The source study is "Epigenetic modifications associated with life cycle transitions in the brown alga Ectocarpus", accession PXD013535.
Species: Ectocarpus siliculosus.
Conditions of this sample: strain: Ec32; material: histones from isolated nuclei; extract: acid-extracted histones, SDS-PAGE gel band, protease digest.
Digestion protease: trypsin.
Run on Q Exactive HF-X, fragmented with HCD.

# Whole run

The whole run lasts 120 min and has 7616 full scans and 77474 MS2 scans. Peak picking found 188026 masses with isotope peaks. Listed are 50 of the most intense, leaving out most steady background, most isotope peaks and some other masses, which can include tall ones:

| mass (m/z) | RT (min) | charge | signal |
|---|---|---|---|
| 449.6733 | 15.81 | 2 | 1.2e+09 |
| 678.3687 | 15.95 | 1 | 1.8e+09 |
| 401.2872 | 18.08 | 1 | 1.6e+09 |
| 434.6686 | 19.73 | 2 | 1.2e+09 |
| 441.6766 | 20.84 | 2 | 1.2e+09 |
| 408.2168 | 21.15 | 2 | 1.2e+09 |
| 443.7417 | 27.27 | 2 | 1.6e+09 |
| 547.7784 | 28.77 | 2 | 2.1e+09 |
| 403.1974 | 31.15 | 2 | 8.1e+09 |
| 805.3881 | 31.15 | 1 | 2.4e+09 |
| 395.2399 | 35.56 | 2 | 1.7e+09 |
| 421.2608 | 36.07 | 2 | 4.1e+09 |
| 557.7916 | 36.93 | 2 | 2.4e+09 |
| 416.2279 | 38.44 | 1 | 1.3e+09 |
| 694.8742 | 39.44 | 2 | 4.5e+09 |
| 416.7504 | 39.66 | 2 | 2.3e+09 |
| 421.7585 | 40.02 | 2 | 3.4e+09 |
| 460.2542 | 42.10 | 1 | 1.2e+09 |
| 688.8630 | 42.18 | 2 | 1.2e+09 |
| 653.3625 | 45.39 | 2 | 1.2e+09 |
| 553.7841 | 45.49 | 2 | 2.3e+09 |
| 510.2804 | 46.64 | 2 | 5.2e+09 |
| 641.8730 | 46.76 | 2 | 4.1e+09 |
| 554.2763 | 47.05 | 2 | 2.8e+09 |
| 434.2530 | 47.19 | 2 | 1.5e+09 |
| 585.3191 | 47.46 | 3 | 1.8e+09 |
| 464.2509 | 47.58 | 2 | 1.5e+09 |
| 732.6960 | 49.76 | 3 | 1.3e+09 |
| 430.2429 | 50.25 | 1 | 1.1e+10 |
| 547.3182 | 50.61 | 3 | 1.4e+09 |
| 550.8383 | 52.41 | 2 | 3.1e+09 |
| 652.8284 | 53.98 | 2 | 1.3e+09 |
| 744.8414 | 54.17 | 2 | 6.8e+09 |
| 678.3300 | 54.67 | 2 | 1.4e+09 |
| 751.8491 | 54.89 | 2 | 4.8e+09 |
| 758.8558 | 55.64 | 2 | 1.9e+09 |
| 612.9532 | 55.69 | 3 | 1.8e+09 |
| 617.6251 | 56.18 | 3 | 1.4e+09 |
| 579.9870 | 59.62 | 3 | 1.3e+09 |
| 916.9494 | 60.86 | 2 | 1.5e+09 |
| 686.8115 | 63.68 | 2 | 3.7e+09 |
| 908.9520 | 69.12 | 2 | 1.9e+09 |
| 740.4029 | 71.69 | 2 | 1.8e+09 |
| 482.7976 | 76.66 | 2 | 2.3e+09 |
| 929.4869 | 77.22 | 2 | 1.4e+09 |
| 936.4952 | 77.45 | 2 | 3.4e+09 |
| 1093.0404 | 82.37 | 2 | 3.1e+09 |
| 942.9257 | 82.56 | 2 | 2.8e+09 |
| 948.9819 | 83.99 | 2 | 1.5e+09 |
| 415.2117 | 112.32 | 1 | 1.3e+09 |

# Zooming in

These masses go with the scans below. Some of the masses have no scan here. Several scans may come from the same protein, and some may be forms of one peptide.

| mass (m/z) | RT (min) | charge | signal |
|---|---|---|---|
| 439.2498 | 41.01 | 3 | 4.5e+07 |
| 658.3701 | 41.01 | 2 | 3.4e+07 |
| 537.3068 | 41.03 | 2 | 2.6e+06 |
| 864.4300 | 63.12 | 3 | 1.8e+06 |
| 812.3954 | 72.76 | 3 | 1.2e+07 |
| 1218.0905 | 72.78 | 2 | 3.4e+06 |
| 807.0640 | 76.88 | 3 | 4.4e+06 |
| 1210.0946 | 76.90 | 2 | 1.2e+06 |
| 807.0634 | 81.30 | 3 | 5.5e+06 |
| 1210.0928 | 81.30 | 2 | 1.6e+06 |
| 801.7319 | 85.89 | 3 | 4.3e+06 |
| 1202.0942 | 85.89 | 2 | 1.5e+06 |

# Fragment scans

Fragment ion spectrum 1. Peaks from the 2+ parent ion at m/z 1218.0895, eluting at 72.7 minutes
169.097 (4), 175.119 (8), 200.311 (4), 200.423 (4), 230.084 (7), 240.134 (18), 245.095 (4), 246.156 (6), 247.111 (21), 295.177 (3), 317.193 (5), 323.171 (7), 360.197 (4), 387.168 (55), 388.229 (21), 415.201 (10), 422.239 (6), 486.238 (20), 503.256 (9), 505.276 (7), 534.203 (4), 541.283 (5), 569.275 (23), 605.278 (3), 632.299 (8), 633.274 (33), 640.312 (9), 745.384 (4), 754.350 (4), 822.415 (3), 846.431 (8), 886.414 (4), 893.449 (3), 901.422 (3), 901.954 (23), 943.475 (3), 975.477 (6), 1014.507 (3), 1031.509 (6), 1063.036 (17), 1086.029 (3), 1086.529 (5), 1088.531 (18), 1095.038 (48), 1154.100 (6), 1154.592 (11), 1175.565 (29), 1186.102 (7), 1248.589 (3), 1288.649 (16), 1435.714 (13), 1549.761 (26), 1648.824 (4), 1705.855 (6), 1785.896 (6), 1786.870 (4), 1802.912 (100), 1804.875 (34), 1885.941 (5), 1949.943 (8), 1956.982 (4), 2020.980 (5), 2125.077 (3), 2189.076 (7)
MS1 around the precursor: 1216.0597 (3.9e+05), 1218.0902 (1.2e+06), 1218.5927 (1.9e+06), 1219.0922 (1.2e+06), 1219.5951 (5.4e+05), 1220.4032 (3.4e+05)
Sequence: VM[Oxidation]PAAM[Oxidation]PGVNFLSGGQTLEDAAAR (99%)
Source protein: fructose-bisphosphate aldolase (FBA1, D7FPZ7)
Assignments: int PA 169.097; y1 175.119; int PAA 240.134; int M[Oxidation]P 245.095; y2 246.156; b2 247.111; y3 317.193; int M[Oxidation]PAA 387.168; y4 388.229; b4 415.201; b5-CH4SO 422.239; b5 486.238; y5 503.256; b6-CH4SO 569.275; a6 605.278; y6 632.299; b6 633.274; y7 745.384; b9-CH4SO 822.415; y8 846.431; b9 886.414; y18-NH3++ 893.449; y18++ 901.954; y19-CH4SO++ 943.475; y19++ 975.477; y10 1031.509; y22-CH4SO++ 1063.036; y22-H2O++ 1086.029; y22-NH3++ 1086.529; y11 1088.531; y22++ 1095.038; y12 1175.565; y13 1288.649; y14 1435.714; y15 1549.761; y16 1648.824; y17 1705.855; y18 1802.912; y19-CH4SO 1885.941; y19 1949.943; y20-CH4SO 1956.982; y20 2020.980; y22-CH4SO 2125.077; y22 2189.076

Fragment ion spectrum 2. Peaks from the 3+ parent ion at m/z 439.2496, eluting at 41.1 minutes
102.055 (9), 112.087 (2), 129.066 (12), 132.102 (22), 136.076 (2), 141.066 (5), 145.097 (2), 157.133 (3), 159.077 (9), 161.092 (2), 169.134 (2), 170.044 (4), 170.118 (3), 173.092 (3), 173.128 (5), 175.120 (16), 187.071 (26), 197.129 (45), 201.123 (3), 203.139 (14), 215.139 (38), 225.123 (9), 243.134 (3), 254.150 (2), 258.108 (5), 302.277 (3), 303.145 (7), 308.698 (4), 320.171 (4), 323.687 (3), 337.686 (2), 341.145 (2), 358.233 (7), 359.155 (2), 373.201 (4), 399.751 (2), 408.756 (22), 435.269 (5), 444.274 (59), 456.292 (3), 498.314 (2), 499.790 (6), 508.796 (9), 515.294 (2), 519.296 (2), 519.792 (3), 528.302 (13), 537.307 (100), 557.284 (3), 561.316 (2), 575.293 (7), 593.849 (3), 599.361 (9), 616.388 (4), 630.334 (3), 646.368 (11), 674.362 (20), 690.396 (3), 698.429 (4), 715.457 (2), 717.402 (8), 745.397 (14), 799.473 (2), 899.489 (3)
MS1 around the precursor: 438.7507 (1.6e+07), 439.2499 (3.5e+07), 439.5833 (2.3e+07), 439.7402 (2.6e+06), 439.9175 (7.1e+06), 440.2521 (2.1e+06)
Sequence: EIGEATVTALRR (99%)
Source protein: fructose-bisphosphate aldolase (FBA1, D7FPZ7)
Assignments: a1 102.055; imm(R-NH3) 112.087; int AT-CO 145.097; int GE-CO 159.077; int AT 173.092; int TV-CO 173.128; y1 175.120; int GE 187.071; int TV 201.123; a2 215.139; b2-H2O 225.123; b2 243.134; int GEA 258.108; y5++ 308.698; y6++ 358.233; int GEAT 359.155; y7-H2O++ 399.751; y7++ 408.756; y8-H2O++ 435.269; y8++ 444.274; y4-NH3 498.314; y9-H2O++ 499.790; y9++ 508.796; y10-H2O++ 528.302; y10++ 537.307; y11++ 593.849; y5-NH3 599.361; y5 616.388; y6-NH3 698.429; y6 715.457; y7-NH3 799.473

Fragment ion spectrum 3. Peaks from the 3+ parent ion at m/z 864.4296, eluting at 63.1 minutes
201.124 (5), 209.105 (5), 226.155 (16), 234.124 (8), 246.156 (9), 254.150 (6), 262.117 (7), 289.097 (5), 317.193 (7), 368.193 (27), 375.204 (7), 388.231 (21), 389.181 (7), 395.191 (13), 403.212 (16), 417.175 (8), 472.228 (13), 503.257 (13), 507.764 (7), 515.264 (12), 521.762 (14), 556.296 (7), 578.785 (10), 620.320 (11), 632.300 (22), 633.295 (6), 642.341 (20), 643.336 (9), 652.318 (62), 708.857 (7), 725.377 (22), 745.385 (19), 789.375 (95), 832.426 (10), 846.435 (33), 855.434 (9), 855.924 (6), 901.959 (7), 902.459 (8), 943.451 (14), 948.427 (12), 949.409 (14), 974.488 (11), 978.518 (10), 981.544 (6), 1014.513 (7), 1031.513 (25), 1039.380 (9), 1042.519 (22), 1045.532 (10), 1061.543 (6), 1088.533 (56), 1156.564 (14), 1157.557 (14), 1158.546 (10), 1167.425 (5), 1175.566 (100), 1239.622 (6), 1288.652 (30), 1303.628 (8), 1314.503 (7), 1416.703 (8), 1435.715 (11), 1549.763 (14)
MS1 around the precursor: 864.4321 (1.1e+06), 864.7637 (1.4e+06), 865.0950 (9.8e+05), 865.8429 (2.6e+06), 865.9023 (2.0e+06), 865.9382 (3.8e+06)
Against scan 1, this peptide measures about 156.10 Da heavier. Recurring here: scan 1's y8, y10, y11, y12, y13, y14, y15 and y18++. Shifted by that mass: scan 1's b2 to 403.212 (b3 here), b5 to 642.341 (b6 here), b6 to 789.375 (b7 here), b9 to 1042.519 (b10 here).
Sequence: RVM[Oxidation]PAAM[Oxidation]PGVNFLSGGQTLEDAAAR (99%)
Source protein: fructose-bisphosphate aldolase (FBA1, D7FPZ7)
Assignments: int LS 201.124; int NF-CO 234.124; y2 246.156; int PGV 254.150; int NF 262.117; y3 317.193; int PGVN 368.193; int NFL 375.204; y4 388.231; b7++ 395.191; b3 403.212; b9++ 472.228; y5 503.257; int PGVNF 515.264; b10++ 521.762; b11++ 578.785; y6 632.300; b6 642.341; b12++ 652.318; b13++ 708.857; b7-CH4SO 725.377; y7 745.385; b7 789.375; y8 846.435; y18++ 901.959; y18++ 13C 902.459; b9 943.451; y9 974.488; b10-CH4SO 978.518; y10 1031.513; b10 1042.519; y11 1088.533; b11 1156.564; y12-H2O 1157.557; y12-NH3 1158.546; y12 1175.566; y13 1288.652; b12 1303.628; b13 1416.703; y14 1435.715; y15 1549.763

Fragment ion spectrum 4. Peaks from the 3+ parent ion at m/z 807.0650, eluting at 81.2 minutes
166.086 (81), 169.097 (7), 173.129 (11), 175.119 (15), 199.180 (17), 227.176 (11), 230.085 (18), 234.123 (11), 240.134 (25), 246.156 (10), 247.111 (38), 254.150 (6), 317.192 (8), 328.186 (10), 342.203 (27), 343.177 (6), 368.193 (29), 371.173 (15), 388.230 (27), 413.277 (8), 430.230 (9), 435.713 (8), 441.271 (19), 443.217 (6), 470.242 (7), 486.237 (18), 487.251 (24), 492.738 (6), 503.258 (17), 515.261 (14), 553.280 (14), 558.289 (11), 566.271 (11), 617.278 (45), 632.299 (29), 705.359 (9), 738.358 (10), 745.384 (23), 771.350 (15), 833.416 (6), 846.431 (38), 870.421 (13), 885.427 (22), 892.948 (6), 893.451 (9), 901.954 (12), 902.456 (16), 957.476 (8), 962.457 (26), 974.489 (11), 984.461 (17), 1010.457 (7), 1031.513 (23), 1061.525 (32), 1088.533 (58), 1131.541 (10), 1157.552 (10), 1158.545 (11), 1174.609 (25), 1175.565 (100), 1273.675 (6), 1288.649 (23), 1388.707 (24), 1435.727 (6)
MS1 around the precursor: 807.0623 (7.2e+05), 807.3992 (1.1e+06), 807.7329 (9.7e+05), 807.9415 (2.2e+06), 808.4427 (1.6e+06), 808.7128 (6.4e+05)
Against scan 1, the neutral mass is about 15.99 Da lighter. The peaks in common include that scan's y7, y8, y10, y11, y12, y13, y14 and y18++. Moved by the same mass: scan 1's b6 to 617.278, b9 to 870.421.
Sequence: VM[Oxidation]PAAMPGVNFLSGGQTLEDAAAR (98%)
Source protein: fructose-bisphosphate aldolase (FBA1, D7FPZ7)
Assignments: int PA 169.097; y1 175.119; int PAA 240.134; y2 246.156; b2 247.111; int PGV 254.150; y3 317.192; int PGVN 368.193; int PAAM 371.173; y4 388.230; b5 486.237; y5 503.258; int PGVNF 515.261; b6-CH4SO 553.280; b6 617.278; y6 632.299; y7 745.384; b8 771.350; y8 846.431; b9 870.421; y18-H2O++ 892.948; y18-H2O++ 13C 893.451; y18++ 901.954; y18++ 13C 902.456; y9 974.489; b10 984.461; y10 1031.513; y11 1088.533; b11 1131.541; y12-H2O 1157.552; y12-NH3 1158.545; y12 1175.565; y13 1288.649; y14 1435.727
Further peaks fit a co-eluting peptide: IIDVLVEQFAGPADK, charge 2, m/z 807.94; its peaks: b2 227.176; b3 342.203; y4 430.230; b4 441.271; y5 487.251; y6 558.289; y7 705.359; y8 833.416; y9 962.457; y10 1061.525; y11 1174.609; y12 1273.675; y13 1388.707

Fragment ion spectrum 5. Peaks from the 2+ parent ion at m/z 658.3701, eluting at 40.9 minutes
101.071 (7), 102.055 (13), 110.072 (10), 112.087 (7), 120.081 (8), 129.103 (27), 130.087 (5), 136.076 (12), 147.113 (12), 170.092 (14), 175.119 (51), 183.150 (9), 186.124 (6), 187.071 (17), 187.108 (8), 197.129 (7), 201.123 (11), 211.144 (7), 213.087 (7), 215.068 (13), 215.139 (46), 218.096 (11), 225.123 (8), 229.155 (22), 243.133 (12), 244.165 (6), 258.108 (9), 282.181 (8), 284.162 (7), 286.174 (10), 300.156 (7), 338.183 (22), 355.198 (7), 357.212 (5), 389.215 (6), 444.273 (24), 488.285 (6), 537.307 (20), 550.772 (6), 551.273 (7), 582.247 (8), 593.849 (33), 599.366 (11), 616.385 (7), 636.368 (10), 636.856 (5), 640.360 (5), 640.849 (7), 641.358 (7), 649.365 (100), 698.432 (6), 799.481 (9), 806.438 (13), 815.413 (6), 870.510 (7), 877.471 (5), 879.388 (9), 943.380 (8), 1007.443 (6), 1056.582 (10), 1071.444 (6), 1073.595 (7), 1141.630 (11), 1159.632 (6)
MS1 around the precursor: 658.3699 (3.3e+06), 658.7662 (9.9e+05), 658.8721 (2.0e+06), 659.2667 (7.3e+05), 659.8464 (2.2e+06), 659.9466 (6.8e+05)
Same neutral mass as scan 2, in a different charge state and at about the same time. Shared peaks include scan 2's b2, y1, y5, y8++, y10++ and y11++.
Sequence: EIGEATVTALRR (99%)
Source protein: fructose-bisphosphate aldolase (FBA1, D7FPZ7)
Assignments: a1 102.055; imm(R-NH3) 112.087; y1 175.119; int GE 187.071; int TV 201.123; a2 215.139; b2-H2O 225.123; b2 243.133; int GEA 258.108; int TAL 286.174; b3 300.156; y8++ 444.273; y10++ 537.307; y11++ 593.849; y5-NH3 599.366; y5 616.385; precursor-H2O++ 649.365; y6-NH3 698.432; y7-NH3 799.481; y8-NH3 870.510; y10-NH3 1056.582; y10 1073.595; b11 1141.630

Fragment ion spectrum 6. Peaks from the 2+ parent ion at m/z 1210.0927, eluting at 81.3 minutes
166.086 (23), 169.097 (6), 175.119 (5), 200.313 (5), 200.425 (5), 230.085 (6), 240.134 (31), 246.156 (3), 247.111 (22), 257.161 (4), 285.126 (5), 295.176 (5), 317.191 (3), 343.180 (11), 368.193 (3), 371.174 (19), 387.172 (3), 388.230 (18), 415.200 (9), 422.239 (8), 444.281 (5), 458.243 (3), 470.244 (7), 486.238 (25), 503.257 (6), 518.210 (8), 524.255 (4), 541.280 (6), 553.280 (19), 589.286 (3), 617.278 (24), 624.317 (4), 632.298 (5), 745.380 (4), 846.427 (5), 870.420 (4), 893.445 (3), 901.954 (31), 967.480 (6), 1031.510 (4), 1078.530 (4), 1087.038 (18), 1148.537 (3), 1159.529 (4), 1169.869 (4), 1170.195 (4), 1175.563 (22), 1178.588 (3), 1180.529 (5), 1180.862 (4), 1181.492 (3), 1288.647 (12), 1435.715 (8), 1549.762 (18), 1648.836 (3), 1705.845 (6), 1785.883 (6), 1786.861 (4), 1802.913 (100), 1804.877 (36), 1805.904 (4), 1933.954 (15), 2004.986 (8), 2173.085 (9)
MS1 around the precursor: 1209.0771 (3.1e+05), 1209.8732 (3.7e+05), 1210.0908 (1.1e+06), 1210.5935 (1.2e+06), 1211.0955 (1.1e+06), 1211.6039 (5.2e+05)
The same neutral mass as scan 4, at another charge and at about the same time. Shared peaks include scan 4's y6, y7, y8, y10, y12, y13, y14 and y18++.
Sequence: VM[Oxidation]PAAMPGVNFLSGGQTLEDAAAR (99%)
Source protein: fructose-bisphosphate aldolase (FBA1, D7FPZ7)
Assignments: int PA 169.097; y1 175.119; int PAA 240.134; y2 246.156; b2 247.111; y3 317.191; int PGVN 368.193; int PAAM 371.174; int M[Oxidation]PAA 387.172; y4 388.230; b4 415.200; b5-CH4SO 422.239; a5 458.243; b5 486.238; y5 503.257; b6-CH4SO 553.280; a6 589.286; b6 617.278; y6 632.298; y7 745.380; y8 846.427; b9 870.420; y18-NH3++ 893.445; y18++ 901.954; y19++ 967.480; y10 1031.510; y22-NH3++ 1078.530; y22++ 1087.038; y12 1175.563; y13 1288.647; y14 1435.715; y15 1549.762; y16 1648.836; y17 1705.845; y18-NH3 1785.883; y18 1802.913; y19 1933.954; y20 2004.986; y22 2173.085

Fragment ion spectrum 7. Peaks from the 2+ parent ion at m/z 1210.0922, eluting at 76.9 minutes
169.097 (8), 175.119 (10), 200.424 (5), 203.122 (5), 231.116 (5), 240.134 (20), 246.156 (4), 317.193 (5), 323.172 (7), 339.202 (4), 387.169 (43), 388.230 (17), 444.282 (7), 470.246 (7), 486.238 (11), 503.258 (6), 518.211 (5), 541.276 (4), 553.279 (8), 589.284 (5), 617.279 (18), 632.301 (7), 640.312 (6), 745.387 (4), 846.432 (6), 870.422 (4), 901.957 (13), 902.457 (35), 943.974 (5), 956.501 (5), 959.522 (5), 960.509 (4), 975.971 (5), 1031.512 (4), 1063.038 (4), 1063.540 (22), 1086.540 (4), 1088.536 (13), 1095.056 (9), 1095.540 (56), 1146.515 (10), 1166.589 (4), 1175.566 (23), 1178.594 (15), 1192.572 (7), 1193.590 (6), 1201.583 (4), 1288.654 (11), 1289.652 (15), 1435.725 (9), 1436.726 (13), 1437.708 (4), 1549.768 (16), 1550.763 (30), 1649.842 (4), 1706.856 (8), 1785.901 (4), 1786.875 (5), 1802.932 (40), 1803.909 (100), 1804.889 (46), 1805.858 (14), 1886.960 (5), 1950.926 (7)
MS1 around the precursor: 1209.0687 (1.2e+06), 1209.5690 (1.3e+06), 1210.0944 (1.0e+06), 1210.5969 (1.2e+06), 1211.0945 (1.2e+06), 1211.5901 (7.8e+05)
The same precursor as scan 6, but 4 min earlier. A modification may sit on another residue here, which would move the fragments between the two sites. The peaks in common include scan 6's y7, y8, y10, y12, y13, y14, y15 and y18++.
Sequence: VMPAAM[Oxidation]PGVNFLSGGQTLEDAAAR (95%)
Source protein: fructose-bisphosphate aldolase (FBA1, D7FPZ7)
Assignments: y1 175.119; a2 203.122; b2 231.116; int PAA 240.134; y2 246.156; y3 317.193; int PAAM[Oxidation] 387.169; y4 388.230; b5 470.246; y5 503.258; b6-CH4SO 553.279; a6 589.284; b6 617.279; y6 632.301; y7 745.387; y8 846.432; b9 870.422; y18++ 901.957; y10 1031.512; y11 1088.536; y12 1175.566; precursor-NH3++ 1201.583; y13 1288.654; y13 13C 1289.652; y14 1435.725; y14 13C 1436.726; y15 1549.768

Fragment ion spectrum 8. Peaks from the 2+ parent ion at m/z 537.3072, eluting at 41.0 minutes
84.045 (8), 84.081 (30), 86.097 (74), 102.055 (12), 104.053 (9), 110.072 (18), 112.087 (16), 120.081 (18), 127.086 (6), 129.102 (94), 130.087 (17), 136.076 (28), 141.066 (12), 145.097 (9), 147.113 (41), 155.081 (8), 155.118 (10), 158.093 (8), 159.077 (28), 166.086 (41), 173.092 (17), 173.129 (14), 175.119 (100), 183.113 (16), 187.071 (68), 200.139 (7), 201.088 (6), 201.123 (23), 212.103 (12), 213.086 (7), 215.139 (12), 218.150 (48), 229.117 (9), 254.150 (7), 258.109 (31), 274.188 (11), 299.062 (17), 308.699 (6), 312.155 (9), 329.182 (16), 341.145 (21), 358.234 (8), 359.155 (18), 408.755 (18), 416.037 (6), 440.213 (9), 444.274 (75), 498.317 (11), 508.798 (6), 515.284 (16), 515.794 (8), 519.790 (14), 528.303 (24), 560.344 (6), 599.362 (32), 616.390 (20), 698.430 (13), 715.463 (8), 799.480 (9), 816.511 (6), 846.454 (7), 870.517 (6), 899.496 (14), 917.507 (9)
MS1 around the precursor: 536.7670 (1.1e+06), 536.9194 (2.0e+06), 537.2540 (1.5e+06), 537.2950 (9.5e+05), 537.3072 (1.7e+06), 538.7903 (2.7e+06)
Against scan 5, this peptide measures about 242.13 Da lighter. The two peak together, so the shorter may have broken off the longer in the ion source. The peaks in common include that scan's y1, y5 and y8++. Shifted by that mass: scan 5's b11 to 899.496 (b9 here).
Sequence: GEATVTALRR (99%)
Source protein: fructose-bisphosphate aldolase (FBA1, D7FPZ7)
Assignments: imm(E-H2O) 84.045; imm(L/I) 86.097; imm(E) 102.055; imm(R-NH3) 112.087; int AT-CO 145.097; int AT-H2O 155.081; y1-NH3 158.093; a2 159.077; int AT 173.092; int TV-CO 173.129; y1 175.119; int TV-H2O 183.113; b2 187.071; int EA 201.088; int TV 201.123; b3 258.109; y5++ 308.699; b4-H2O 341.145; y6++ 358.234; b4 359.155; y7++ 408.755; b5-H2O 440.213; y8++ 444.274; y4-NH3 498.317; y9++ 508.798; precursor-H2O++ 528.303; y5-NH3 599.362; y5 616.390; y6-NH3 698.430; y6 715.463; y7-NH3 799.480; y7 816.511; y8-NH3 870.517; b9 899.496

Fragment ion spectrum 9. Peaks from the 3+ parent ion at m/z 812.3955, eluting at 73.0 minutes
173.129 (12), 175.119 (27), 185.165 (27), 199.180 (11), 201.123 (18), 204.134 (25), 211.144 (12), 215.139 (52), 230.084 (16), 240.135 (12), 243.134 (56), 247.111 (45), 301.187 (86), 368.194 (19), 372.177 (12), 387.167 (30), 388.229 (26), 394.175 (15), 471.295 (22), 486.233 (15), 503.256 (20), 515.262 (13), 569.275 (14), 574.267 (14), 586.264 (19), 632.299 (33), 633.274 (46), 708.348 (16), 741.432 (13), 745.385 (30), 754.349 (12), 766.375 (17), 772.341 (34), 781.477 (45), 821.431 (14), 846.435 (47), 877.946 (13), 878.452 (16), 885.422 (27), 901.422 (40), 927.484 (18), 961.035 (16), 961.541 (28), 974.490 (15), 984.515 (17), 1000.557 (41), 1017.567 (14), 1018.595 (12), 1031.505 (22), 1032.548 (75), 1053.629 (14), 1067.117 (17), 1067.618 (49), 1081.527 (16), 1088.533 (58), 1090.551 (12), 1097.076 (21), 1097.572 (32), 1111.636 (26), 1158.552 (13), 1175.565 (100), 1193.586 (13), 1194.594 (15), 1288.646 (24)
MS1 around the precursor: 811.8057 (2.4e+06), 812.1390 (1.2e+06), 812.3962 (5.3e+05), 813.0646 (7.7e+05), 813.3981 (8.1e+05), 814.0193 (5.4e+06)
The same neutral mass as scan 1, at another charge and at about the same time. The peaks in common include that scan's y5, y6, y7, y8, y10, y11, y12 and y13.
Sequence: VM[Oxidation]PAAM[Oxidation]PGVNFLSGGQTLEDAAAR (99%)
Source protein: fructose-bisphosphate aldolase (FBA1, D7FPZ7)
Assignments: y1 175.119; int PAA 240.135; b2 247.111; int PGVN 368.194; int M[Oxidation]PAA 387.167; y4 388.229; b5 486.233; y5 503.256; int PGVNF 515.262; b6-CH4SO 569.275; y6 632.299; b6 633.274; y7 745.385; y15-H2O++ 766.375; y8 846.435; y9 974.490; y10 1031.505; y11 1088.533; y12 1175.565; y13 1288.646

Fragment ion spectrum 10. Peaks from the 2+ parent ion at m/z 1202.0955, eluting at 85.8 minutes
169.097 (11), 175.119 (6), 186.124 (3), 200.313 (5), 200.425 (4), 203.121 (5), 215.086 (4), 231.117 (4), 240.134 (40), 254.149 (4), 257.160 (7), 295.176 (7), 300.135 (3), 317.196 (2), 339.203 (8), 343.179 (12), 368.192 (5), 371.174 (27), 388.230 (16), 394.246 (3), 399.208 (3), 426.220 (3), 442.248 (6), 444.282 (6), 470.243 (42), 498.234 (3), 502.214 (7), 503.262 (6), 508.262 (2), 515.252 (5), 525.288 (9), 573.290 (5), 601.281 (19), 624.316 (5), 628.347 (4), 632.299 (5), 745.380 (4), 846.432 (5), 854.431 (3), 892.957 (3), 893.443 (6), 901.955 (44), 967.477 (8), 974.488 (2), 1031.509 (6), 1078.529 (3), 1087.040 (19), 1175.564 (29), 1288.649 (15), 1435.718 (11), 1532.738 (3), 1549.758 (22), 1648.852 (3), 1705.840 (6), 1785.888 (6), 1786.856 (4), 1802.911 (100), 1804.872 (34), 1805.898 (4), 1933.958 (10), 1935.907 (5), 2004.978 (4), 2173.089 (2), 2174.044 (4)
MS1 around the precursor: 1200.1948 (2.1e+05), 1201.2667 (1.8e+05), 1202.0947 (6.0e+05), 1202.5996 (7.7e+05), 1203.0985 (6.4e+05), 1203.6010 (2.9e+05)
Compared with scan 7, this peptide measures about 15.99 Da lighter. The peaks in common include scan 7's y7, y8, y10, y12, y13, y14, y15 and y18++. Shifted by that mass: that scan's b6 to 601.281, b9 to 854.431.
Sequence: VMPAAMPGVNFLSGGQTLEDAAAR (99%)
Source protein: fructose-bisphosphate aldolase (FBA1, D7FPZ7)
Assignments: int PA 169.097; y1 175.119; a2 203.121; b2 231.117; int PAA 240.134; int PGV 254.149; y3 317.196; int PGVN 368.192; int MPAA 371.174; y4 388.230; b4 399.208; a5 442.248; b5 470.243; y5 503.262; a6 573.290; b6 601.281; int PGVNFL 628.347; y6 632.299; y7 745.380; y8 846.432; b9 854.431; y18-H2O++ 892.957; y18-NH3++ 893.443; y18++ 901.955; y19++ 967.477; y9 974.488; y10 1031.509; y22-NH3++ 1078.529; y22++ 1087.040; y12 1175.564; y13 1288.649; y14 1435.718; y15-NH3 1532.738; y15 1549.758; y17 1705.840; y18-NH3 1785.888; y18 1802.911; y19 1933.958; y20 2004.978; y22 2173.089

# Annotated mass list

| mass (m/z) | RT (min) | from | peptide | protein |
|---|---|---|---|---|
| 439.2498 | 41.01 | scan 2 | EIGEATVTALRR | FBA1 |
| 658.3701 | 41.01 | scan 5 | EIGEATVTALRR | FBA1 |
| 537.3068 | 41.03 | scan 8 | GEATVTALRR | FBA1 |
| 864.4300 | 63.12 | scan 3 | RVM[Oxidation]PAAM[Oxidation]PGVNFLSGGQTLEDAAAR | FBA1 |
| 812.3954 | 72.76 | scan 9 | VM[Oxidation]PAAM[Oxidation]PGVNFLSGGQTLEDAAAR | FBA1 |
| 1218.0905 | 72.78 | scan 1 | VM[Oxidation]PAAM[Oxidation]PGVNFLSGGQTLEDAAAR | FBA1 |
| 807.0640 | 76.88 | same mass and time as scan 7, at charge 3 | VMPAAM[Oxidation]PGVNFLSGGQTLEDAAAR | FBA1 |
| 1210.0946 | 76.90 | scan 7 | VMPAAM[Oxidation]PGVNFLSGGQTLEDAAAR | FBA1 |
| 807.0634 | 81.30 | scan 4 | VM[Oxidation]PAAMPGVNFLSGGQTLEDAAAR | FBA1 |
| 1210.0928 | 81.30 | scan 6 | VM[Oxidation]PAAMPGVNFLSGGQTLEDAAAR | FBA1 |
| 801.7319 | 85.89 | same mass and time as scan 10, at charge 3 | VMPAAMPGVNFLSGGQTLEDAAAR | FBA1 |
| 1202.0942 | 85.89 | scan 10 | VMPAAMPGVNFLSGGQTLEDAAAR | FBA1 |

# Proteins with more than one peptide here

- Scans 1, 2, 3, 4, 5, 6, 7, 8, 9 and 10: 4 peptides of fructose-bisphosphate aldolase (FBA1, D7FPZ7). These scans cover residues 304-339 of its 413 residues.